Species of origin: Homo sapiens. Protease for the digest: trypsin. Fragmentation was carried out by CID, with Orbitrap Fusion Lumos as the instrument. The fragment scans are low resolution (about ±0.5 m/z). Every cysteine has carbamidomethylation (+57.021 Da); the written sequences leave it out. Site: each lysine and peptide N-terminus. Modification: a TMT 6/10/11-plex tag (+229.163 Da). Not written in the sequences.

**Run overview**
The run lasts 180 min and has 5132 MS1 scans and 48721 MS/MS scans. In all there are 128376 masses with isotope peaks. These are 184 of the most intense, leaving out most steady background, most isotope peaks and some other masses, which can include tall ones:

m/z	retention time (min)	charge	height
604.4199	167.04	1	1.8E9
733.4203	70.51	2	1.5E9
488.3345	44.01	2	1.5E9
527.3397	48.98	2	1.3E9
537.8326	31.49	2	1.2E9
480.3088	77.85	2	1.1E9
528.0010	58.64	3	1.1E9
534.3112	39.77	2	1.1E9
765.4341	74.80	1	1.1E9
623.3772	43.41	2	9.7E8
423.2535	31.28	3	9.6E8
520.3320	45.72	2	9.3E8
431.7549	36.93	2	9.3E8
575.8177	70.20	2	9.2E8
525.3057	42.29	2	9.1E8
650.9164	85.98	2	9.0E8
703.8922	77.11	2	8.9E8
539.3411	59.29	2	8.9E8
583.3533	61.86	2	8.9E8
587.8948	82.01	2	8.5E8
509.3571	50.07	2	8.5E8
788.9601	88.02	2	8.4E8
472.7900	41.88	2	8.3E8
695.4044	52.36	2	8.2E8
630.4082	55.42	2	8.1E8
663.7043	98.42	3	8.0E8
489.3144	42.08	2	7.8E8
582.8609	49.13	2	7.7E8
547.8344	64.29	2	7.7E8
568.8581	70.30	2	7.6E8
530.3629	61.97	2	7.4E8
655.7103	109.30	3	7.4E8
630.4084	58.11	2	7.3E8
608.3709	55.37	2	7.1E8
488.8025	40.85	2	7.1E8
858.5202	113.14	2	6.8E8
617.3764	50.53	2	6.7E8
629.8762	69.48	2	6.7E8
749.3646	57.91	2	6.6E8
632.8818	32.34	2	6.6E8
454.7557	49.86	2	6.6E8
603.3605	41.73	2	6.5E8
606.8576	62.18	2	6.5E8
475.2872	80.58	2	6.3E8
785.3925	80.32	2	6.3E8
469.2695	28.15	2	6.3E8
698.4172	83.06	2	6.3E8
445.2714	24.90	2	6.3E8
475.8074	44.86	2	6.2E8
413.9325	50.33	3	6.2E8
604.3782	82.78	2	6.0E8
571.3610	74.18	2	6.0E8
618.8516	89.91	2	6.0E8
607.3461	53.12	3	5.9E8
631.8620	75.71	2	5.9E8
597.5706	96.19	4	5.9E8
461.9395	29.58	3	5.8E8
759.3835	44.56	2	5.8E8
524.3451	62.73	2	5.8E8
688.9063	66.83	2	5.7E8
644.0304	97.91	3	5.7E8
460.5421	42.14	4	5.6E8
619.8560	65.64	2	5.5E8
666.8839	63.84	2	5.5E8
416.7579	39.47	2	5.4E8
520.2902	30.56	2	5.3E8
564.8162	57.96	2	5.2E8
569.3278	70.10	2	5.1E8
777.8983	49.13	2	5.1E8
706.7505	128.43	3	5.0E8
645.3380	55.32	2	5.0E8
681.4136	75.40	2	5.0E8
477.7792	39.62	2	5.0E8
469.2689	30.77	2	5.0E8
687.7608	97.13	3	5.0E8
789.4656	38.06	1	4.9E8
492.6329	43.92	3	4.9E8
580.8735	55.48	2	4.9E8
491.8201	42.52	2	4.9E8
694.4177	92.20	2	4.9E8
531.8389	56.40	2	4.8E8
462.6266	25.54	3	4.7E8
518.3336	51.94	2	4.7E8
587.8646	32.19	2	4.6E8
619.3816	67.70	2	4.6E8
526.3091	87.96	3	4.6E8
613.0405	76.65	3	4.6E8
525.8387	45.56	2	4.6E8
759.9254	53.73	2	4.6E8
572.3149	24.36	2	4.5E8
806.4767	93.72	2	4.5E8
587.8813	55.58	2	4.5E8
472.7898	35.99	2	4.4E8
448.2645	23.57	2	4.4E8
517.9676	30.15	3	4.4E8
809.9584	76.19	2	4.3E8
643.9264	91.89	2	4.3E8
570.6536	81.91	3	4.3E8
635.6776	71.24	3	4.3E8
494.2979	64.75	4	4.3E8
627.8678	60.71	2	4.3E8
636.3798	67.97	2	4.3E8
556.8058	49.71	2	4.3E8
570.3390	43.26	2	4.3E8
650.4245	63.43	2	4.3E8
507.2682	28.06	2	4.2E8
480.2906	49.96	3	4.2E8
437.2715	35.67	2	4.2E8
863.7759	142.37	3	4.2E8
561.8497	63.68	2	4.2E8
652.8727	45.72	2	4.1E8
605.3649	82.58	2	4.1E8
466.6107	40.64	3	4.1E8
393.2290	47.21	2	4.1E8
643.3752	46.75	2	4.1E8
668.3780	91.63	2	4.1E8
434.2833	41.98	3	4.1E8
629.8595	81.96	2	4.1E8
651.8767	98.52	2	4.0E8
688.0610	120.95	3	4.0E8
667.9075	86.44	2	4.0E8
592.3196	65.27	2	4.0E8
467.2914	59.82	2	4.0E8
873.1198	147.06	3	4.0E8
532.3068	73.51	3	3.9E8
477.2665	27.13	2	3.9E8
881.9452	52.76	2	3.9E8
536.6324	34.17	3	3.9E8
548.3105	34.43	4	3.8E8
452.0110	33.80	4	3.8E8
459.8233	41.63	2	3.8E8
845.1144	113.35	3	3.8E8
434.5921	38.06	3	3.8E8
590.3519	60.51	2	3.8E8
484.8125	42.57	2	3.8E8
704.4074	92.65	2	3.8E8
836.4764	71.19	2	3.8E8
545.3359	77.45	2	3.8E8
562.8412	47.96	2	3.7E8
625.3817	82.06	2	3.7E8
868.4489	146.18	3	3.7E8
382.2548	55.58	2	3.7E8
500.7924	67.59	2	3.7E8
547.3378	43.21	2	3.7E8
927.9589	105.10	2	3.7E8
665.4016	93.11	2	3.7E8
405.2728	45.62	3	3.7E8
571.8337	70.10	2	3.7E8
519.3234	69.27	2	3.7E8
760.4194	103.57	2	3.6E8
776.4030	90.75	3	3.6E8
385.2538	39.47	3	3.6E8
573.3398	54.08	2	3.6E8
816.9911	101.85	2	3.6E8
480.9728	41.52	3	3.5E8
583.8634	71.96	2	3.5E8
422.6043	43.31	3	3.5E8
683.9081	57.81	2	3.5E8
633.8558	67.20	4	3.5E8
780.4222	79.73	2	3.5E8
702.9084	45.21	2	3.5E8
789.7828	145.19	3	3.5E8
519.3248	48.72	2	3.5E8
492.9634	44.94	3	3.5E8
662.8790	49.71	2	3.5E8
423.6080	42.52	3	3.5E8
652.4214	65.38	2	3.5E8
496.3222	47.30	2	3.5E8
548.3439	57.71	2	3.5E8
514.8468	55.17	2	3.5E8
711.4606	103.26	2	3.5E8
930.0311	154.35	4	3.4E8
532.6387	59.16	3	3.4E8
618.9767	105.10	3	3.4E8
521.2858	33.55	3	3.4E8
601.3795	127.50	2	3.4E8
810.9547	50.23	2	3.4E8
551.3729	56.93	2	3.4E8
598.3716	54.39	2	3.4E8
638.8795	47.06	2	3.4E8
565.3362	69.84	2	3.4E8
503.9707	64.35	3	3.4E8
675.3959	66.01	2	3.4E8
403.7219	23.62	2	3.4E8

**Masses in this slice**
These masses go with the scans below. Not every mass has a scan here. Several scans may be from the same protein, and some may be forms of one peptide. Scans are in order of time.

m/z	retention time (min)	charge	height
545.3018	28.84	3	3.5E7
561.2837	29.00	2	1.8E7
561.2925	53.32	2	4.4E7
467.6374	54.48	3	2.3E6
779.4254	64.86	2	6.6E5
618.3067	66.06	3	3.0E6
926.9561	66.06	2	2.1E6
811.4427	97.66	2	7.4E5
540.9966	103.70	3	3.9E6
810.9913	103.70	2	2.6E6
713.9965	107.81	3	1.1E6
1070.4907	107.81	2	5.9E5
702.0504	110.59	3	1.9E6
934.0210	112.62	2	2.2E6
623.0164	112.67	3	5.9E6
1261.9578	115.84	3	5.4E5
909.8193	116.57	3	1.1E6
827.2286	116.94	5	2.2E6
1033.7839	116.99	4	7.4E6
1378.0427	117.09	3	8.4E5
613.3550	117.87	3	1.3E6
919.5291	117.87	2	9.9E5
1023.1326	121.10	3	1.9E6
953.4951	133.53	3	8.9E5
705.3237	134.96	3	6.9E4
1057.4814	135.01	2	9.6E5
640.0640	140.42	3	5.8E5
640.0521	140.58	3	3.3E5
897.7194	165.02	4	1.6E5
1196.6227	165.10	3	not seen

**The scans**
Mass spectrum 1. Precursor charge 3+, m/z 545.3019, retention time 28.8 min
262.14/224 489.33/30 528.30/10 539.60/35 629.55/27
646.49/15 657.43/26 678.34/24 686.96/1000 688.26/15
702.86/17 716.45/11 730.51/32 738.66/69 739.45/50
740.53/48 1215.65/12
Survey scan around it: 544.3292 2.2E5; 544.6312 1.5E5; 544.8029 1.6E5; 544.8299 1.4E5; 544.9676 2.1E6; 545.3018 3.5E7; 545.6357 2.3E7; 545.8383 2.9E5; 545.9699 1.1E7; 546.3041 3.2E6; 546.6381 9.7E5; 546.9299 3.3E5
Top candidate: LNAENEKDSR (confidence 99%)
Source protein: Autophagy-related protein 16-1 (ATG16L1, Q676U5)
Peak annotations: 686.96: b(8)++, 262.14: y(2), 539.60: parent-H2O+++, 730.51: b(9)++, 489.33: y(6)++, 629.55: b(7)++, 657.43: b(4), 528.30: b(3)

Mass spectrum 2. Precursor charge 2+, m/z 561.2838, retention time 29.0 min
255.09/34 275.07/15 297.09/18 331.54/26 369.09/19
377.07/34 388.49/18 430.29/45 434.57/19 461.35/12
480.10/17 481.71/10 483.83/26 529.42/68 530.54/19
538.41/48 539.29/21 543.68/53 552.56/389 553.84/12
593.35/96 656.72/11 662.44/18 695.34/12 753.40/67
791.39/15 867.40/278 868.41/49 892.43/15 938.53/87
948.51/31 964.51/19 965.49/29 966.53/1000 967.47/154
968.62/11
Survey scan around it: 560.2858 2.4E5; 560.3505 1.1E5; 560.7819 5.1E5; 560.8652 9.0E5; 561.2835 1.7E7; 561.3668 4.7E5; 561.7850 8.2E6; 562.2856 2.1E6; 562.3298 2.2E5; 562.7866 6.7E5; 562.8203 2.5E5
Top candidate: TVYCNVH (confidence 99%)
Source protein: Transcription intermediary factor 1-beta (TRIM28, Q13263)
Peak annotations: 966.53: b(6), 552.56: parent-H2O++, 867.40: b(5), 967.47: b(6) isotope, 593.35: b(3), 938.53: a(6), 529.42: y(4), 753.40: b(4), 868.41: b(5) isotope, 430.29: b(2), 255.09: y(2), 948.51: b(6)-H2O, 530.54: y(4) isotope

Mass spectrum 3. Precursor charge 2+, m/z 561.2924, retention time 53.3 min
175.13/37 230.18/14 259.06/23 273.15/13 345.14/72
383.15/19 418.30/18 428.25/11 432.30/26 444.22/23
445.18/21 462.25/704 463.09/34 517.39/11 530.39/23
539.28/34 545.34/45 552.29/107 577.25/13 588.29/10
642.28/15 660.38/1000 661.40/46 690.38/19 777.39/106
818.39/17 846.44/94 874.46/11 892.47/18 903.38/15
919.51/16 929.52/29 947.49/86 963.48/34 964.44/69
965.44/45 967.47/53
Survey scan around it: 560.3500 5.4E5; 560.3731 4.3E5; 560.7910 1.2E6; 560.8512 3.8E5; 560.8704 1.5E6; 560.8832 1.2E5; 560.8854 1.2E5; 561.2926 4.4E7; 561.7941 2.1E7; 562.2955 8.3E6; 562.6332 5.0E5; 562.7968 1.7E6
Top candidate: DSLDWTR (confidence 99%)
Source protein: Bifunctional arginine demethylase and lysyl-hydroxylase JMJD6 (JMJD6, Q6NYC1)
Peak annotations: 660.38: b(4), 462.25: y(3), 552.29: parent-H2O++, 777.39: y(6), 846.44: b(5), 947.49: b(6), 345.14: b(1), 661.40: b(4) isotope, 545.34: b(3), 175.13: y(1), 463.09: y(3) isotope, 929.52: b(6)-H2O, 432.30: b(2), 259.06: y(2)-NH3, 444.22: y(3)-H2O

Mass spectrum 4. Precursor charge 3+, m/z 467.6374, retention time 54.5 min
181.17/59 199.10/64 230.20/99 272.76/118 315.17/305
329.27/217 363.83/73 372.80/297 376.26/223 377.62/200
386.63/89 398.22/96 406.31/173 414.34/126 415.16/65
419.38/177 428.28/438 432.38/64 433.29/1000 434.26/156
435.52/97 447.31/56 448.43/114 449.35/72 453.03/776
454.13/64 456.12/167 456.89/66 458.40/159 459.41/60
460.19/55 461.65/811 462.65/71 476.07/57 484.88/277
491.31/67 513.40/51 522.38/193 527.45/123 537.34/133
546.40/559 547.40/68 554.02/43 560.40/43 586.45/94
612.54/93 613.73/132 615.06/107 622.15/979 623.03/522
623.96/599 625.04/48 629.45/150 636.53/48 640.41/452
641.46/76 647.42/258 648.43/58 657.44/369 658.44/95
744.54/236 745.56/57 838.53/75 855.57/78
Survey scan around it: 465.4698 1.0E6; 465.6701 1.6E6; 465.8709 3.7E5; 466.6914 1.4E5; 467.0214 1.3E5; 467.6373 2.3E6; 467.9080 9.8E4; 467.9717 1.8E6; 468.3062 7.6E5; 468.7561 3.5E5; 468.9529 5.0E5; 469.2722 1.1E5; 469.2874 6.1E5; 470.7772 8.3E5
Top candidate: RTGIPTLGK (confidence 99%)
Source protein: Bifunctional methylenetetrahydrofolate dehydrogenase/cyclohydrolase, mitochondrial (MTHFD2, P13995)
Peak annotations: 433.29: y(2), 461.65: parent-H2O+++, 546.40: y(3), 428.28: b(6)++, 657.44: b(4), 372.80: y(5)++, 484.88: b(7)++, 647.42: y(4), 744.54: y(5), 376.26: y(1), 329.27: b(4)++, 377.62: b(5)++, 419.38: b(6)-H2O++, 434.26: y(2) isotope, 629.45: y(4)-H2O or a(4), 272.76: b(3)++, 658.44: b(4) isotope, 855.57: b(6), 838.53: b(6)-NH3, 547.40: y(3) isotope, 648.43: y(4) isotope, 745.56: y(5) isotope, 513.40: b(8)++

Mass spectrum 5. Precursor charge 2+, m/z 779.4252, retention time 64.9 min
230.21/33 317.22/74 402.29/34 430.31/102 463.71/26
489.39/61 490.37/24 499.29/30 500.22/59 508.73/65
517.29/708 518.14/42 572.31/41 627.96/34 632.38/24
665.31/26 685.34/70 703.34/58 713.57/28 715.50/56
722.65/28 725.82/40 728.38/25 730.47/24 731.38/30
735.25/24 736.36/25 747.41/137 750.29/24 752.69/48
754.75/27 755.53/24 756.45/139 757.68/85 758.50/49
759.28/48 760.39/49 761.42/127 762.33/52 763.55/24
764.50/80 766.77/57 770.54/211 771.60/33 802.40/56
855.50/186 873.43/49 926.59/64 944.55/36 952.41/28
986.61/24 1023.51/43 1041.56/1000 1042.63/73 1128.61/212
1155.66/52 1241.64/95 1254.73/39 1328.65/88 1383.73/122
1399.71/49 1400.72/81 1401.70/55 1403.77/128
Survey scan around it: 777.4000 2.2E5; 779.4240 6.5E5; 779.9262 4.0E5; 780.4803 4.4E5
Top candidate: SLSPAAVADNVER (confidence 99%)
Source protein: Bifunctional arginine demethylase and lysyl-hydroxylase JMJD6 (JMJD6, Q6NYC1)
Peak annotations: 1041.56: y(10), 517.29: y(4) or b(3), 1128.61: y(11), 770.54: parent-H2O++, 855.50: b(7), 756.45: b(6), 1383.73: b(12), 430.31: b(2), 1241.64: y(12), 317.22: b(1), 1042.63: y(10) isotope, 926.59: b(8), 489.39: a(3), 500.22: y(4)-NH3, 703.34: y(6), 802.40: y(7), 1155.66: b(10), 873.43: y(8), 1254.73: b(11), 944.55: y(9), 402.29: a(2), 632.38: y(5)

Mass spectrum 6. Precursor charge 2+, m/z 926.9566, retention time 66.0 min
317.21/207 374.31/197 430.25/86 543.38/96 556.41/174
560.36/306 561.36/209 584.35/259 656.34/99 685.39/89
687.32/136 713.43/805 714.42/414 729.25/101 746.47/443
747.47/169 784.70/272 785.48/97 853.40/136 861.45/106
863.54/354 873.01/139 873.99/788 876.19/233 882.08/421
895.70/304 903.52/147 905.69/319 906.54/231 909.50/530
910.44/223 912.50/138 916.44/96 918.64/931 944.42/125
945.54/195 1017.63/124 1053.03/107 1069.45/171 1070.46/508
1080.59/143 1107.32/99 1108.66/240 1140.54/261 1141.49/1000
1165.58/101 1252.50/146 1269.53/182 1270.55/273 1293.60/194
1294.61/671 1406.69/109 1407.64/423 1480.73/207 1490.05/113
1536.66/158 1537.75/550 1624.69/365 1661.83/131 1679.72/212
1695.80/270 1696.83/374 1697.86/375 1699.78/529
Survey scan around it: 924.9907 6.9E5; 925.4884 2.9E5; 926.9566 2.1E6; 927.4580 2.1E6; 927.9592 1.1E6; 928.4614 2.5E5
Top candidate: SGPLEACYGELGQSR (confidence 99%)
Source protein: Myotubularin-related protein 10 (MTMR10, Q9NXD2)
Peak annotations: 713.43: b(5), 909.50: y(8), 746.47: y(7), 714.42: b(5) isotope, 560.36: y(5), 1140.54: y(10), 584.35: b(4), 910.44: y(8) isotope, 317.21: b(1), 374.31: b(2), 1293.60: b(10), 1269.53: y(11), 556.41: a(4), 1069.45: y(9), 747.47: y(7) isotope, 1536.66: y(14), 1252.50: y(11)-NH3, 1661.83: b(14)-NH3, 944.42: b(7), 1406.69: b(11), 543.38: y(5)-NH3, 685.39: a(5), 430.25: y(4)-NH3

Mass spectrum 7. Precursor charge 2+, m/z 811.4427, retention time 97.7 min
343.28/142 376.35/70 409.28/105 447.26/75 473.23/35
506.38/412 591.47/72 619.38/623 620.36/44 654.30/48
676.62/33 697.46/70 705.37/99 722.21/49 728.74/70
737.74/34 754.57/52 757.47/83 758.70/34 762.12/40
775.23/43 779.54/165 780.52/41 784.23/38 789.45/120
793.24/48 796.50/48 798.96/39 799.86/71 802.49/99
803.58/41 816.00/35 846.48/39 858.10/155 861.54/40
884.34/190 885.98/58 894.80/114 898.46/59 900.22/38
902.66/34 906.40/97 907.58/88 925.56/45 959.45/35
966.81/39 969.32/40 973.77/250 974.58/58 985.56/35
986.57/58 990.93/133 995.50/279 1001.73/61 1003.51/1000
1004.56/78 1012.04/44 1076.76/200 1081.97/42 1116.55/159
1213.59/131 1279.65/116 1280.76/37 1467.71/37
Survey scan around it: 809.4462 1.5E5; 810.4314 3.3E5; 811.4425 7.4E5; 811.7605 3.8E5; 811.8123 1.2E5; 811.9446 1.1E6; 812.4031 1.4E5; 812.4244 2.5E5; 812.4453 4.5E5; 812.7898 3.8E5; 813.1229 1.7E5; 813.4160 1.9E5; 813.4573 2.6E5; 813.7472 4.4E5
Top candidate: LYLPPSTPDFSR (confidence 99%)
Source protein: DNA ligase 3 (LIG3, P49916)
Peak annotations: 1003.51: y(9), 619.38: b(3), 506.38: b(2), 1116.55: y(10), 343.28: b(1), 1213.59: b(9), 1279.65: y(11), 409.28: y(3), 705.37: y(6)-NH3, 802.49: parent-H2O++, 906.40: y(8), 1004.56: y(9) isotope, 591.47: a(3), 1001.73: b(7), 986.57: y(9)-NH3, 796.50: b(5)-NH3, 620.36: b(3) isotope, 1280.76: y(11) isotope, 985.56: y(9)-H2O

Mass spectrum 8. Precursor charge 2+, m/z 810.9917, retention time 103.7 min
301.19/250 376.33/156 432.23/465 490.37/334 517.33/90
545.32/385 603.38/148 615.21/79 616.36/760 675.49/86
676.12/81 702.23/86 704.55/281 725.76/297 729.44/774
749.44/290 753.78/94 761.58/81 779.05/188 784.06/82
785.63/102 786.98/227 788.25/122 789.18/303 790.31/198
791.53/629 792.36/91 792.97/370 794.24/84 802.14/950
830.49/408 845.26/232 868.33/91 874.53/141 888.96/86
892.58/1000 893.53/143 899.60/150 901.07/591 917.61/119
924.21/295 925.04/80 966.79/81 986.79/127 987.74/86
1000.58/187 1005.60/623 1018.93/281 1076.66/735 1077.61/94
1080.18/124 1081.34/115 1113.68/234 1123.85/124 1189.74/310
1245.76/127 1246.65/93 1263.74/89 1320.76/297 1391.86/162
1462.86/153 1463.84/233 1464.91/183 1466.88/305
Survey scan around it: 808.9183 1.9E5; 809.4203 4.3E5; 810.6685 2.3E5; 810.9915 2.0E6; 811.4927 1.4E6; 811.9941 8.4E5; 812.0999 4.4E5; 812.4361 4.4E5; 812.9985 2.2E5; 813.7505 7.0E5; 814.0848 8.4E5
Top candidate: AMLALTSTLNK (confidence 99%)
Source protein: Isoform 2 of Protein OS-9 (OS9, Q13438-2) (or a close relative)
Peak annotations: 892.58: y(6), 802.14: parent-H2O++, 729.44: b(5), 616.36: b(4), 1076.66: y(8), 791.53: y(5), 1005.60: y(7), 432.23: b(2), 830.49: b(6), 545.32: b(3), 490.37: y(2), 1189.74: y(9), 1320.76: y(10), 704.55: y(4), 301.19: b(1), 1113.68: b(9)-H2O, 1000.58: b(8)-H2O, 376.33: y(1), 899.60: b(7)-H2O, 603.38: y(3), 893.53: y(6) isotope, 874.53: y(6)-H2O, 1245.76: b(10), 917.61: b(7), 1077.61: y(8) isotope, 1246.65: b(10) isotope, 792.36: y(5) isotope, 517.33: a(3)

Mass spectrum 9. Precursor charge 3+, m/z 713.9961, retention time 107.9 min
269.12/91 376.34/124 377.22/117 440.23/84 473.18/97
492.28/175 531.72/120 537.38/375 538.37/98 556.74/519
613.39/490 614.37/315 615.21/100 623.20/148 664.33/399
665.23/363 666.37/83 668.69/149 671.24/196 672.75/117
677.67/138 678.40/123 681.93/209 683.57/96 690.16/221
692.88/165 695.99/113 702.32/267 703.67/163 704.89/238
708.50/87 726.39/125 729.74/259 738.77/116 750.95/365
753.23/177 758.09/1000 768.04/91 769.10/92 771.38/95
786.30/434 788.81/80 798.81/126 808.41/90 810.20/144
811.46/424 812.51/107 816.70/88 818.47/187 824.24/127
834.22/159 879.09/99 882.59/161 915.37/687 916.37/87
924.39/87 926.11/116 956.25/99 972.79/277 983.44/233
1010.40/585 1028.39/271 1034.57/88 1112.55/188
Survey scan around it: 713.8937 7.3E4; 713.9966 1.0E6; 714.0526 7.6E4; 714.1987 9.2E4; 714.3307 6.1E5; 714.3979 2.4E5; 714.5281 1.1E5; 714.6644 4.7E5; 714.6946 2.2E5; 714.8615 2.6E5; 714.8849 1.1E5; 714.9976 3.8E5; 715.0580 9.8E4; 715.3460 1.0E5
Top candidate: YVTAFN(deam)GELEDYMSDR (confidence 90%)
Source protein: DNA repair protein XRCC1 (XRCC1, P18887)
Peak annotations: 915.37: y(7), 556.74: b(8)++, 613.39: b(9)++, 786.30: y(6), 811.46: b(5), 664.33: b(4), 1028.39: y(8), 983.44: b(7) or b(15)++, 671.24: y(5), 1112.55: b(8), 492.28: b(2), 882.59: b(13)++, 926.11: b(14)++, 738.77: y(12)++, 812.51: b(5) isotope, 916.37: y(7) isotope

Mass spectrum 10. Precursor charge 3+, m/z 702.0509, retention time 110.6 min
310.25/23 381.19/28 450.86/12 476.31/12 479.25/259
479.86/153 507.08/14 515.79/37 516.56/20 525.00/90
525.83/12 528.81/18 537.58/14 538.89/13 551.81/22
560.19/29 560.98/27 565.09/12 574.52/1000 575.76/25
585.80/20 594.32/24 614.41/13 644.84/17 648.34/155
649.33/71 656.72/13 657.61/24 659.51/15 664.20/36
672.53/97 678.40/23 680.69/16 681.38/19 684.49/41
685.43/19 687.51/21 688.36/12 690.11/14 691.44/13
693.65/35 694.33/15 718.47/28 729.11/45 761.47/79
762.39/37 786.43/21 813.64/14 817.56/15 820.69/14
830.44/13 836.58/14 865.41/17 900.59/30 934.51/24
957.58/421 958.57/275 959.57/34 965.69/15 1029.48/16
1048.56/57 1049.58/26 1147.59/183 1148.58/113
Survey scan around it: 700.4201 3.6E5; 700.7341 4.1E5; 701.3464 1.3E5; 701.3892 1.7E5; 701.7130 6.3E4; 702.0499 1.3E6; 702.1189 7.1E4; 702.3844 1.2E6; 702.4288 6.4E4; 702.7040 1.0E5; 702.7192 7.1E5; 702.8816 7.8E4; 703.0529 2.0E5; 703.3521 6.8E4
Top candidate: FVQNSENVPVLPFTQR (confidence 90%)
Source protein: Beta/gamma crystallin domain-containing protein 2 (CRYBG2, Q8N1P7)
Peak annotations: 574.52: b(8)++, 957.58: y(8), 958.57: y(8) isotope, 479.25: y(8)++, 1147.59: b(8), 648.34: y(5), 1148.58: b(8) isotope, 672.53: b(10)++, 525.00: b(7)++, 761.47: y(6), 649.33: y(5) isotope, 1048.56: b(7), 729.11: b(11)++, 762.39: y(6) isotope, 718.47: b(4), 381.19: y(6)++, 1049.58: b(7) isotope, 934.51: b(6)

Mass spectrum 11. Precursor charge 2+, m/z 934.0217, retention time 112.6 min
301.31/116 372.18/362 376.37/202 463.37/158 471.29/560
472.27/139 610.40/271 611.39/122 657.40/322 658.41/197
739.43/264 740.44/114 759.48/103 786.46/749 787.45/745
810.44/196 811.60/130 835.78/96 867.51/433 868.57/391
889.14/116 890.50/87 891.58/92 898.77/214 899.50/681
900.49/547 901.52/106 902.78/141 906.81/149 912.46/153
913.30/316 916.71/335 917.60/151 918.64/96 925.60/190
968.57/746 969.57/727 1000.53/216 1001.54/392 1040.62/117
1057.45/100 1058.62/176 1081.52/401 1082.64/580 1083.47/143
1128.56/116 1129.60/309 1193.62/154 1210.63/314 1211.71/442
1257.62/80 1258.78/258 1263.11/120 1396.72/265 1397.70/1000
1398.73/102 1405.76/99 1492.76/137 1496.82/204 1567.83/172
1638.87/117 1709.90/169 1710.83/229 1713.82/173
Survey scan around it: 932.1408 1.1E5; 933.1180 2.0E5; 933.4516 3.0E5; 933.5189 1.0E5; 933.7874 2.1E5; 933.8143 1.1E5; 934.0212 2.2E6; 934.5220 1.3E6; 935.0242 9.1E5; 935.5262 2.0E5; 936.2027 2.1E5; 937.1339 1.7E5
Top candidate: AAVWEITGAEFSK (confidence 99%)
Source protein: DNA ligase 3 (LIG3, P49916)
Peak annotations: 786.46: b(5), 968.57: y(7), 899.50: b(6), 471.29: b(3), 867.51: y(6), 1081.52: y(8), 372.18: b(2), 657.40: b(4), 1210.63: y(9), 610.40: y(3), 1396.72: y(10), 739.43: y(4), 1000.53: b(7), 376.37: y(1), 810.44: y(5), 463.37: y(2), 1193.62: y(9)-NH3, 472.27: b(3) isotope, 811.60: y(5) isotope, 611.39: y(3) isotope, 301.31: b(1), 1128.56: b(9), 740.44: y(4) isotope, 1057.45: b(8), 1257.62: b(10)

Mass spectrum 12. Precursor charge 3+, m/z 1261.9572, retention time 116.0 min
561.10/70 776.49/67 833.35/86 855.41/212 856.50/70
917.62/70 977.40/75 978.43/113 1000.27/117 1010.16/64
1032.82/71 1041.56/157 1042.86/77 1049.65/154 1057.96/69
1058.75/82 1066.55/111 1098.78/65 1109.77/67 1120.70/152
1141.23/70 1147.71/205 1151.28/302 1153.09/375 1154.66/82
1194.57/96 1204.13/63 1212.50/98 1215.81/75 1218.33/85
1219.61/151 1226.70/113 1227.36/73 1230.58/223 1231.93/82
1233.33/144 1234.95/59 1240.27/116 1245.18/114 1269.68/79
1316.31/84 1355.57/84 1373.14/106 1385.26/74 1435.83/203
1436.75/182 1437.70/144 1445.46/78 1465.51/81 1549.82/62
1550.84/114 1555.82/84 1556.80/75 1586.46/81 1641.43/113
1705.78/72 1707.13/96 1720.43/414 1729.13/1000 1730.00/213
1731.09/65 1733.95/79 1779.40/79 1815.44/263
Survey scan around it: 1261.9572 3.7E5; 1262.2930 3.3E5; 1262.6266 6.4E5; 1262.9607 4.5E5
Top candidate: VPSSPSAWLNSEANYCELNPAFATGCGR(me)GAK (confidence 35%)
Source protein: Breast cancer anti-estrogen resistance protein 3 (BCAR3, O75815), if the peptide is right
Peak annotations: 855.41: b(7), 1435.83: y(12), 1436.75: y(12) isotope, 1041.56: b(8), 1049.65: y(8), 1120.70: y(9), 1555.82: b(13), 1154.66: b(9), 1465.51: y(24)++, 977.40: y(24)+++, 1556.80: b(13) isotope, 856.50: b(7) isotope, 561.10: y(9)++, 1057.96: y(17)++, 1549.82: y(13)

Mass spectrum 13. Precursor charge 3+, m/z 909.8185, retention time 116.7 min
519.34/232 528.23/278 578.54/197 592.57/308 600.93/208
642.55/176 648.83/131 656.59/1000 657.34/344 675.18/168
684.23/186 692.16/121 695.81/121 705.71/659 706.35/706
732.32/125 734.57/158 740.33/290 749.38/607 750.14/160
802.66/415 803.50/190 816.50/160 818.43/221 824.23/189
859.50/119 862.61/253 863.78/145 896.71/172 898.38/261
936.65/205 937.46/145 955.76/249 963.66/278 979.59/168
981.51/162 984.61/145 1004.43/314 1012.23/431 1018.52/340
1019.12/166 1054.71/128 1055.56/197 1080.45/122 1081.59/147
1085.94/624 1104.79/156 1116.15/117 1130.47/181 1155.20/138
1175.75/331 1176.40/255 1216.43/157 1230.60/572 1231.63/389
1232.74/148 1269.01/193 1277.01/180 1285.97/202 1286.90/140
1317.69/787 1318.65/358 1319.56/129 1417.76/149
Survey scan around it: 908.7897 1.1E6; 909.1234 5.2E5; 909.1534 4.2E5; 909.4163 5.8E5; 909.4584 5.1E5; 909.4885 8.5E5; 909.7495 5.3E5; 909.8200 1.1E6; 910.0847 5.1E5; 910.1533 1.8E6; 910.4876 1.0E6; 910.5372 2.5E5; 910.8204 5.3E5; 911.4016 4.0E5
Top candidate: DKNPAAQQVSPEWIWACIR (confidence 99%)
Source protein: DNA ligase 3 (LIG3, P49916)
Peak annotations: 656.59: b(8)++, 1317.69: y(10), 706.35: b(9)++, 749.38: b(10)++, 1230.60: y(9), 1012.23: b(14)++, 1231.63: y(9) isotope, 1318.65: y(10) isotope, 1004.43: y(7), 592.57: b(7)++, 862.61: b(12)++, 955.76: b(13)++, 519.34: y(4), 818.43: y(6), 1055.56: b(6), 816.50: b(3), 984.61: b(5)

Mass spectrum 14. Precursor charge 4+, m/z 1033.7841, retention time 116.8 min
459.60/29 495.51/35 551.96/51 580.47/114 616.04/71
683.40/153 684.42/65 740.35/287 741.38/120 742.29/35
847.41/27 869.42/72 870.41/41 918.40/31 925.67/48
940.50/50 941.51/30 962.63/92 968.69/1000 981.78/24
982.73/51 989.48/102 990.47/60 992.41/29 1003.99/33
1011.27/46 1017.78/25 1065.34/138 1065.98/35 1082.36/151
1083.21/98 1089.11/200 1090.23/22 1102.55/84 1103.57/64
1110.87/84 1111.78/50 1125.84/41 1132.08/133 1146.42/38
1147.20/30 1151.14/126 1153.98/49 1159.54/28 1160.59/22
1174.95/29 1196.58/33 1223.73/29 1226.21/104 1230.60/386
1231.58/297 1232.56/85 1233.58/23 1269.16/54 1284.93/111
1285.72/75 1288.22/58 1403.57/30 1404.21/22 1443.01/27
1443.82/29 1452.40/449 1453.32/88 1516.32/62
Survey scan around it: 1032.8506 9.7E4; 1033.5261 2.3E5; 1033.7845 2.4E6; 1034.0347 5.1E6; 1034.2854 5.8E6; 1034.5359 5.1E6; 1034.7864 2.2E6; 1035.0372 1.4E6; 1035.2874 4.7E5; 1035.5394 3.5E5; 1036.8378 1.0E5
Top candidate: EEETEAAIGAPPTATEGPETKPVLMALAEGPGAEGPR (confidence 90%)
Source protein: Transcription intermediary factor 1-beta (TRIM28, Q13263)
Peak annotations: 1230.60: b(10), 1231.58: b(10) isotope, 740.35: y(8), 683.40: y(7), 741.38: y(8) isotope, 580.47: b(9)++, 1284.93: b(21)++, 989.48: b(7), 1102.55: b(8), 869.42: y(9), 684.42: y(7) isotope, 1103.57: b(8) isotope, 990.47: b(7) isotope, 940.50: y(10), 870.41: y(9) isotope, 918.40: b(6), 941.51: y(10) isotope, 1159.54: b(9), 847.41: b(5), 1160.59: b(9) isotope

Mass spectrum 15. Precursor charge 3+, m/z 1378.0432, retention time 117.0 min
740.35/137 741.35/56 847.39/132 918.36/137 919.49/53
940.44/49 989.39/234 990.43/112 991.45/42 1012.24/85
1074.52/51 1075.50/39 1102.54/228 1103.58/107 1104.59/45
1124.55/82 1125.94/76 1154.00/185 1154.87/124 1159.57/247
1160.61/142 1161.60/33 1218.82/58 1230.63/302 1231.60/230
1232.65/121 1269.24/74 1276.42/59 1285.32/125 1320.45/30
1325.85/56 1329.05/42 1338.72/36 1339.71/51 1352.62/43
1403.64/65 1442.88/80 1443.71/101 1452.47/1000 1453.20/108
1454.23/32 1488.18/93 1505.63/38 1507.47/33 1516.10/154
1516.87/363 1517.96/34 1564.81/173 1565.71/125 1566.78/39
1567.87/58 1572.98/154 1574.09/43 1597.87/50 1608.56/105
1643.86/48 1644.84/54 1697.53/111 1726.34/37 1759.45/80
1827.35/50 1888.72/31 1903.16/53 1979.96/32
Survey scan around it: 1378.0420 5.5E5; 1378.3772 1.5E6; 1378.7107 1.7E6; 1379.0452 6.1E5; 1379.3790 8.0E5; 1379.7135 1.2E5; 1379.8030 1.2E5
The same neutral mass as scan 14, in a different charge state and at about the same time. Recurring here: that scan's b(5), b(6), b(7), b(8), b(9), b(10), y(8) and y(10).
Top candidate: EEETEAAIGAPPTATEGPETKPVLMALAEGPGAEGPR (confidence 90%)
Source protein: Transcription intermediary factor 1-beta (TRIM28, Q13263)
Peak annotations: 1230.63: b(10), 1159.57: b(9), 989.39: b(7), 1231.60: b(10) isotope, 1102.54: b(8), 1154.00: y(21)++, 1564.81: y(16), 1516.10: y(29)++, 1160.61: b(9) isotope, 740.35: y(8), 918.36: b(6), 847.39: b(5), 1565.71: y(16) isotope, 990.43: b(7) isotope, 1103.58: b(8) isotope, 1012.24: y(18)++, 1124.55: y(12), 1442.88: y(27)-H2O++, 741.35: y(8) isotope, 919.49: b(6) isotope, 1074.52: a(8), 940.44: y(10), 1643.86: y(32)++, 1979.96: b(36)++

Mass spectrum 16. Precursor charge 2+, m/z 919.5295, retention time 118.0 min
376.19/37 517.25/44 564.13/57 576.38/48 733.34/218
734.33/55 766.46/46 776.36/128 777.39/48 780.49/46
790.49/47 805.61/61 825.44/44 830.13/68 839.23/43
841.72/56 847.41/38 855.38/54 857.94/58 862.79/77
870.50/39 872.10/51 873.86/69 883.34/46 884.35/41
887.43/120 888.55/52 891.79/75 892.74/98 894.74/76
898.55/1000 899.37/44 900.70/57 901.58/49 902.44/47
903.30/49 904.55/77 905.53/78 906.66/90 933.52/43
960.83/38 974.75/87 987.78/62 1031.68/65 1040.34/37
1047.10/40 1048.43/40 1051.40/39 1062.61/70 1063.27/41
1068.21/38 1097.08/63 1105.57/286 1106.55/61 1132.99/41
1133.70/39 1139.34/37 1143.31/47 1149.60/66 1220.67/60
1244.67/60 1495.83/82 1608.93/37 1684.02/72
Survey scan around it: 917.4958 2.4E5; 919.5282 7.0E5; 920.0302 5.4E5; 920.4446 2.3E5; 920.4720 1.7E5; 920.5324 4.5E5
Top candidate: LSSTDSLESLLSK (confidence 99%)
Source protein: Isoform 2 of HBS1-like protein (HBS1L, Q9Y450-2)
Peak annotations: 1105.57: y(8), 733.34: b(5), 776.36: y(5), 887.43: y(6)-H2O, 1495.83: y(12), 1062.61: b(8), 1149.60: b(9), 1106.55: y(8) isotope, 1220.67: y(9), 1244.67: b(10)-H2O, 734.33: b(5) isotope, 576.38: y(3), 777.39: y(5) isotope, 517.25: b(3), 933.52: b(7), 376.19: y(1)

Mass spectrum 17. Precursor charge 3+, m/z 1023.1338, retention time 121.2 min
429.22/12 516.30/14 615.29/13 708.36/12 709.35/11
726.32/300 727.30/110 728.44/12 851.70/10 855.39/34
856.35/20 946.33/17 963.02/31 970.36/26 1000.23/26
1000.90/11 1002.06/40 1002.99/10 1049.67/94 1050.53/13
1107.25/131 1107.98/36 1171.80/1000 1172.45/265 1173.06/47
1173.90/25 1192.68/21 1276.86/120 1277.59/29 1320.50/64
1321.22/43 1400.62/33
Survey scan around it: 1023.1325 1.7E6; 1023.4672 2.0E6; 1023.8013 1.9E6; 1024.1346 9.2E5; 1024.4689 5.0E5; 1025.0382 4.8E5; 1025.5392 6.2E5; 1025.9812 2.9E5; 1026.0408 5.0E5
Top candidate: FLCDEGAGISGDYIDRVDEPLSCSY (confidence 90%)
Source protein: Isoform 2 of Protein OS-9 (OS9, Q13438-2) (or a close relative)
Peak annotations: 1171.80: b(19)++, 726.32: y(6), 1107.25: b(18)++, 1276.86: b(21)++, 1049.67: b(17)++, 1320.50: b(22)++, 855.39: y(7), 1400.62: b(23)++, 1000.23: b(16)++, 970.36: y(8), 1192.68: b(9), 856.35: y(7) isotope, 429.22: y(3)

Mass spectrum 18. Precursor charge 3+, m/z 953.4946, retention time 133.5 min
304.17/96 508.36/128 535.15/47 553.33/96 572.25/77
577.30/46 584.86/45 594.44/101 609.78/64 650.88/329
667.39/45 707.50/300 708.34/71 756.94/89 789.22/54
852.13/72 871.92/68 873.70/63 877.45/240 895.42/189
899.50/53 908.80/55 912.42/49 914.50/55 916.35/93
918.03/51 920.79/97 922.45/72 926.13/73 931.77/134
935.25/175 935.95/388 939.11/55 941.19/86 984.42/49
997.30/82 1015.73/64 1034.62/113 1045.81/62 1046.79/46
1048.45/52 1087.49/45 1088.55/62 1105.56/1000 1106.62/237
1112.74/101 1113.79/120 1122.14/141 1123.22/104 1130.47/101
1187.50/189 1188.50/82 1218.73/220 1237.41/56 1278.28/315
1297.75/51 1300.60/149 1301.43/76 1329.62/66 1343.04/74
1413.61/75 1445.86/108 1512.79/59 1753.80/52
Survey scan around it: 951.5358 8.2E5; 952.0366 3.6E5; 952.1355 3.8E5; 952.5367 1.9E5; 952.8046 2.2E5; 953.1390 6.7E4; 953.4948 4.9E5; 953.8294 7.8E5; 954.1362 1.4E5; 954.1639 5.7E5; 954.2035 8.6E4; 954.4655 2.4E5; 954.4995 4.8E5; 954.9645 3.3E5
Top candidate: LNN(deam)DDNVDGLLVQLPLPEHIDER (confidence 55%); or LN(deam)NDDNVDGLLVQLPLPEHIDER (confidence 40%)
Too few site-determining ions to place the modification firmly.
Source protein: Bifunctional methylenetetrahydrofolate dehydrogenase/cyclohydrolase, mitochondrial (MTHFD2, P13995)
Peak annotations (best match): 1105.56: y(9), 650.88: b(10)++, 1278.28: b(21)++, 707.50: b(11)++, 877.45: b(14)++ or y(7)-H2O, 1106.62: y(9) isotope, 1218.73: y(10), 1187.50: b(9), 895.42: y(7), 1300.60: b(10), 508.36: b(7)++, 1445.86: y(12), 1130.47: b(8), 594.44: b(9)++, 304.17: y(2), 553.33: y(9)++, 916.35: b(6), 756.94: b(12)++, 1188.50: b(9) isotope, 572.25: b(3), 1301.43: b(10) isotope, 1413.61: b(11), 926.13: b(15)++, 922.45: y(16)++, 1088.55: y(9)-NH3, 1512.79: b(12), 1753.80: b(14), 1087.49: y(9)-H2O

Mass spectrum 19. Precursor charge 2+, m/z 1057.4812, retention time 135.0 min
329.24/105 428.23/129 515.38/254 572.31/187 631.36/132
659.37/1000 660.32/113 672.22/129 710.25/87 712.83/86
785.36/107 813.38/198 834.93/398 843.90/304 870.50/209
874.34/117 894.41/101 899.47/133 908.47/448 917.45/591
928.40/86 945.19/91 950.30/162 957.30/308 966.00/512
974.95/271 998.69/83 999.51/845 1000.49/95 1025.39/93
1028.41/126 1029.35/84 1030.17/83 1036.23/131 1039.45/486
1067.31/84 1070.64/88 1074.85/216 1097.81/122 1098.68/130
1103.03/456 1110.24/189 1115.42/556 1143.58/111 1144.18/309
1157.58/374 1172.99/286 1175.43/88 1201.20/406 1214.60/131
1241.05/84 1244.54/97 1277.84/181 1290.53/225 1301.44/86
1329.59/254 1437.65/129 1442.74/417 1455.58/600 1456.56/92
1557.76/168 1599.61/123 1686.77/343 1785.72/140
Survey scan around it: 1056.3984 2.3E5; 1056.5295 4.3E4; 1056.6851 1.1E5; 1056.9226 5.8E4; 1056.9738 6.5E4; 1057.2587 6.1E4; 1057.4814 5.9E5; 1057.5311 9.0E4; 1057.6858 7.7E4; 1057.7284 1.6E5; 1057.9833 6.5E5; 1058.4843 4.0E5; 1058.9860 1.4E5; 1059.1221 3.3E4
Top candidate: VWGSPGGEGTGDLDEFDF (confidence 99%)
Source protein: Isoform 2 of Protein OS-9 (OS9, Q13438-2) (or a close relative)
Peak annotations: 659.37: b(4), 999.51: b(8), 1455.58: y(14), 1115.42: y(10), 1442.74: b(13), 1157.58: b(10), 1686.77: b(15), 957.30: y(8), 1329.59: b(12), 515.38: b(2), 870.50: b(7), 813.38: b(6), 572.31: b(3), 1557.76: b(14), 1785.72: y(17), 631.36: a(4), 1214.60: b(11), 672.22: y(5), 428.23: y(3), 1437.65: y(14)-H2O, 1599.61: y(16), 660.32: b(4) isotope, 785.36: y(6), 329.24: b(1), 1244.54: y(11), 1000.49: b(8) isotope, 1456.56: y(14) isotope, 1301.44: y(12)

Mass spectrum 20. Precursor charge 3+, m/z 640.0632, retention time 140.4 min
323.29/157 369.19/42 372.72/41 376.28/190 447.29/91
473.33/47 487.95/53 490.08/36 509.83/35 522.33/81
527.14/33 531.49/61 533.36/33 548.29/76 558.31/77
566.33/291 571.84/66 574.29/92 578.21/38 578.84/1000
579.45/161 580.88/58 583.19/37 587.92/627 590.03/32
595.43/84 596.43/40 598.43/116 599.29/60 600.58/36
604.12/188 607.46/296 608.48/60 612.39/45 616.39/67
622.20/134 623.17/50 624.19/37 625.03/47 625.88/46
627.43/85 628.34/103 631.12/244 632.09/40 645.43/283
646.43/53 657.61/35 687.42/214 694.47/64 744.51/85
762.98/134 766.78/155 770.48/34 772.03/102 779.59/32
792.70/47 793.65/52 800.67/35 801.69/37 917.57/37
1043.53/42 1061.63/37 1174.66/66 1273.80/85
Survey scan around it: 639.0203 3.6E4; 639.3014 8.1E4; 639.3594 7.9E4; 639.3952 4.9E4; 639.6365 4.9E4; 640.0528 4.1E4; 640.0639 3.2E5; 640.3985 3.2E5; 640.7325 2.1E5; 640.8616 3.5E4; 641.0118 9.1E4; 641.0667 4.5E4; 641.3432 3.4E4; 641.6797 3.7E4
Top candidate: LGGSLLFGSLVPTAK (confidence 99%)
Source protein: Beta/gamma crystallin domain-containing protein 2 (CRYBG2, Q8N1P7)
Peak annotations: 578.84: b(10)-H2O++, 587.92: b(10)++, 566.33: y(9)-NH3++ or y(9)-H2O++, 645.43: y(4), 376.28: y(1), 323.29: y(4)++, 762.98: b(14)-H2O++, 628.34: y(4)-NH3 or b(11)-H2O++, 772.03: b(14)++, 447.29: y(2), 1273.80: b(11), 627.43: y(4)-H2O, 744.51: y(5), 522.33: b(9)-H2O++, 548.29: y(3), 1174.66: b(10), 487.95: b(8)++, 646.43: y(4) isotope, 372.72: y(5)++, 1061.63: b(9), 917.57: b(7), 770.48: b(6)

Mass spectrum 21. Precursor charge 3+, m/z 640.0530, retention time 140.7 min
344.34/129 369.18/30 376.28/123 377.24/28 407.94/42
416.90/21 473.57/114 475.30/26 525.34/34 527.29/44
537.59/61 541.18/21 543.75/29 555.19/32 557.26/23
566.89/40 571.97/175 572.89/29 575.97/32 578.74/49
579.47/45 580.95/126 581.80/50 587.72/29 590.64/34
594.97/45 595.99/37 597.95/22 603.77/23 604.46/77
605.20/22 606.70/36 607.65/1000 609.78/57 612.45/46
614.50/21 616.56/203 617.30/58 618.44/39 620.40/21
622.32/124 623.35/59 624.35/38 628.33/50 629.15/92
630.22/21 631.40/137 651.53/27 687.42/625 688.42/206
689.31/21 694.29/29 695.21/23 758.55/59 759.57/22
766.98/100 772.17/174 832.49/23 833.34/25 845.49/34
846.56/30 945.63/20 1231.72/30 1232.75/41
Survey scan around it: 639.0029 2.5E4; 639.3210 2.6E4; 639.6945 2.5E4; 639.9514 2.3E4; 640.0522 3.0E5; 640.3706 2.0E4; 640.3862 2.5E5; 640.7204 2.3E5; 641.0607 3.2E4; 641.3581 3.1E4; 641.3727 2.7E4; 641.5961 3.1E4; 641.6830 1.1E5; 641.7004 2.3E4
Top candidate: FALASLLQSAPDVK (confidence 99%)
Source protein: Uncharacterized protein ZSWIM9 (ZSWIM9, Q86XI8)
Peak annotations: 607.65: b(10)-H2O++, 687.42: y(4), 688.42: y(4) isotope, 616.56: b(10)++, 571.97: b(9)-H2O++, 772.17: b(13)++, 344.34: y(4)++, 580.95: b(9)++, 376.28: y(1), 473.57: b(7)++, 758.55: y(5), 845.49: y(6), 1231.72: b(10), 475.30: y(2), 832.49: b(6), 759.57: y(5) isotope, 945.63: b(7)

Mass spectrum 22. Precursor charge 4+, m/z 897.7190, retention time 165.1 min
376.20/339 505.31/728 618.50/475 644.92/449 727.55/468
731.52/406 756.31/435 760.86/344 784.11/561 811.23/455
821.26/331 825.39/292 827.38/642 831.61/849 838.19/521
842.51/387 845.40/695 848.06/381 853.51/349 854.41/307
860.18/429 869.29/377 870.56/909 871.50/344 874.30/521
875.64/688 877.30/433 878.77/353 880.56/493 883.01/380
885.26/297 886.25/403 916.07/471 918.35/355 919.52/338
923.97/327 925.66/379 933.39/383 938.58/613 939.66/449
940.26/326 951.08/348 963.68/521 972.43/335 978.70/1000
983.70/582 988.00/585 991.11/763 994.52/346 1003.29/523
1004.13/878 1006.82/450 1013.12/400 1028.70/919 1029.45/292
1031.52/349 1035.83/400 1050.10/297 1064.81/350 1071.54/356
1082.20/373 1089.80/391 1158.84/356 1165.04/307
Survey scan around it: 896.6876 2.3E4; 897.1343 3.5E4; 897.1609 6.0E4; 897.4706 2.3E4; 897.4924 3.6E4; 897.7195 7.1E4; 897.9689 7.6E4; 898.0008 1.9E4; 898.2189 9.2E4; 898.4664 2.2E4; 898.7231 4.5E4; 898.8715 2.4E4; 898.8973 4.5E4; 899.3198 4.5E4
Top candidate: NSLDTNLTSMFLQNFSEEDLVTQILEK (confidence 90%)
Source protein: Serine/threonine-protein phosphatase 2A regulatory subunit B'' subunit alpha (PPP2R3A, Q06190)
Peak annotations: 978.70: b(15)++, 505.31: y(2), 618.50: y(3), 731.52: y(4), 848.06: b(13)++, 376.20: y(1)

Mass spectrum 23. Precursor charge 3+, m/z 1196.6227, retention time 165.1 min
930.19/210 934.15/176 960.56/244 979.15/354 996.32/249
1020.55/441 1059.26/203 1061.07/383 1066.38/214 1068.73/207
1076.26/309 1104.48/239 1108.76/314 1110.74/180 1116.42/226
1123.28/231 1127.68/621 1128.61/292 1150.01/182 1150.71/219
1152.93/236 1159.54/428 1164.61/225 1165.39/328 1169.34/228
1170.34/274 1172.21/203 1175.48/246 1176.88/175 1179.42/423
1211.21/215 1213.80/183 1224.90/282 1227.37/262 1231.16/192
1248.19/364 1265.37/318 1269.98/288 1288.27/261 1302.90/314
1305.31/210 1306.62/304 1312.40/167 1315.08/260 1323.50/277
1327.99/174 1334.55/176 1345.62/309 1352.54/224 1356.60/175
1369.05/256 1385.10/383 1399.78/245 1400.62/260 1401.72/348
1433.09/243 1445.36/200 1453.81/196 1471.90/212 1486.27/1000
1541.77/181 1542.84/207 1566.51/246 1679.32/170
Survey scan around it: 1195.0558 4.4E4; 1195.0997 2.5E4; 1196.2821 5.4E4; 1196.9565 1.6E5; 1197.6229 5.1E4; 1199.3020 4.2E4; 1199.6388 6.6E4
Top candidate: NSLDTNLTSMFLQNFSEEDLVTQILEK (confidence 60%)
Source protein: Serine/threonine-protein phosphatase 2A regulatory subunit B'' subunit alpha (PPP2R3A, Q06190), if the peptide is right
Peak annotations: 1265.37: b(20)++, 1306.62: b(10), 1400.62: y(10)-NH3 isotope, 1175.48: b(9), 1399.78: y(10)-NH3, 960.56: y(6), 1453.81: b(11)

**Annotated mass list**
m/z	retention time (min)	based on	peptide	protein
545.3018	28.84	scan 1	LNAENEKDSR	ATG16L1
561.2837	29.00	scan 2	TVYCNVH	TRIM28
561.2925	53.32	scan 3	DSLDWTR	JMJD6
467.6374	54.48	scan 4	RTGIPTLGK	MTHFD2
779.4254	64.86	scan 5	SLSPAAVADNVER	JMJD6
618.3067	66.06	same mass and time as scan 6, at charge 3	SGPLEACYGELGQSR	MTMR10
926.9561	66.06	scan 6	SGPLEACYGELGQSR	MTMR10
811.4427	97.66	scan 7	LYLPPSTPDFSR	LIG3
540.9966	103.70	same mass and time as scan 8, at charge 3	AMLALTSTLNK	OS9 (or a close relative)
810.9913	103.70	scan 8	AMLALTSTLNK	OS9 (or a close relative)
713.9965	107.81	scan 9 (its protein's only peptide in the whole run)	YVTAFN(deam)GELEDYMSDR	XRCC1 (rests on one peptide)
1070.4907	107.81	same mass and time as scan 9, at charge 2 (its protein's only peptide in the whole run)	YVTAFN(deam)GELEDYMSDR	XRCC1 (rests on one peptide)
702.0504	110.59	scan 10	FVQNSENVPVLPFTQR	CRYBG2
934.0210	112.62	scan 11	AAVWEITGAEFSK	LIG3
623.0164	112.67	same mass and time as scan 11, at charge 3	AAVWEITGAEFSK	LIG3
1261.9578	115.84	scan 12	VPSSPSAWLNSEANYCELNPAFATGCGR(me)GAK (only a guess)	BCAR3, if the peptide is right
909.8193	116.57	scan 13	DKNPAAQQVSPEWIWACIR	LIG3
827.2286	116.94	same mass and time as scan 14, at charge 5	EEETEAAIGAPPTATEGPETKPVLMALAEGPGAEGPR	TRIM28
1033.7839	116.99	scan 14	EEETEAAIGAPPTATEGPETKPVLMALAEGPGAEGPR	TRIM28
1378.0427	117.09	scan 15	EEETEAAIGAPPTATEGPETKPVLMALAEGPGAEGPR	TRIM28
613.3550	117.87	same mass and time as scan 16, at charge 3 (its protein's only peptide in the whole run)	LSSTDSLESLLSK	HBS1L (rests on one peptide)
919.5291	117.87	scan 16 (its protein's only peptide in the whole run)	LSSTDSLESLLSK	HBS1L (rests on one peptide)
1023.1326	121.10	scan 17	FLCDEGAGISGDYIDRVDEPLSCSY	OS9 (or a close relative)
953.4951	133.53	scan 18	LNN(deam)DDNVDGLLVQLPLPEHIDER (site uncertain)	MTHFD2
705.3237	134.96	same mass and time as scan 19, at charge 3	VWGSPGGEGTGDLDEFDF	OS9 (or a close relative)
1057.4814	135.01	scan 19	VWGSPGGEGTGDLDEFDF	OS9 (or a close relative)
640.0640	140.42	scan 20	LGGSLLFGSLVPTAK	CRYBG2
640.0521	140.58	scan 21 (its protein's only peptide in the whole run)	FALASLLQSAPDVK	ZSWIM9 (rests on one peptide)
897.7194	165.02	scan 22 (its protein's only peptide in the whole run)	NSLDTNLTSMFLQNFSEEDLVTQILEK	PPP2R3A (rests on one peptide)
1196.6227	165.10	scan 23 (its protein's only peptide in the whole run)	NSLDTNLTSMFLQNFSEEDLVTQILEK (uncertain)	PPP2R3A, if the peptide is right (rests on one peptide)

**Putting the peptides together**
- Scans 2, 14 and 15: 2 peptides of Transcription intermediary factor 1-beta (TRIM28, Q13263). These scans cover residues 206-212 and 555-591 of its 835 residues.
- Scans 3 and 5: 2 peptides of Bifunctional arginine demethylase and lysyl-hydroxylase JMJD6 (JMJD6, Q6NYC1). These scans cover residues 22-28 and 36-48 of its 403 residues.
- Scans 4 and 18: 2 peptides of Bifunctional methylenetetrahydrofolate dehydrogenase/cyclohydrolase, mitochondrial (MTHFD2, P13995). These scans cover residues 120-142 and 186-194 of its 350 residues.
- Scans 7, 11 and 13: 3 peptides of DNA ligase 3 (LIG3, P49916). These scans cover residues 779-791, 943-954 and 983-1001 of its 1009 residues.
- Scans 8, 17 and 19: 3 peptides of Isoform 2 of Protein OS-9 (OS9, Q13438-2). These scans cover residues 194-218, 489-499 and 595-612 of its 612 residues. Each could also come from a close relative.
- Scans 10 and 20: 2 peptides of Beta/gamma crystallin domain-containing protein 2 (CRYBG2, Q8N1P7). These scans cover residues 446-461 and 904-918 of its 1661 residues.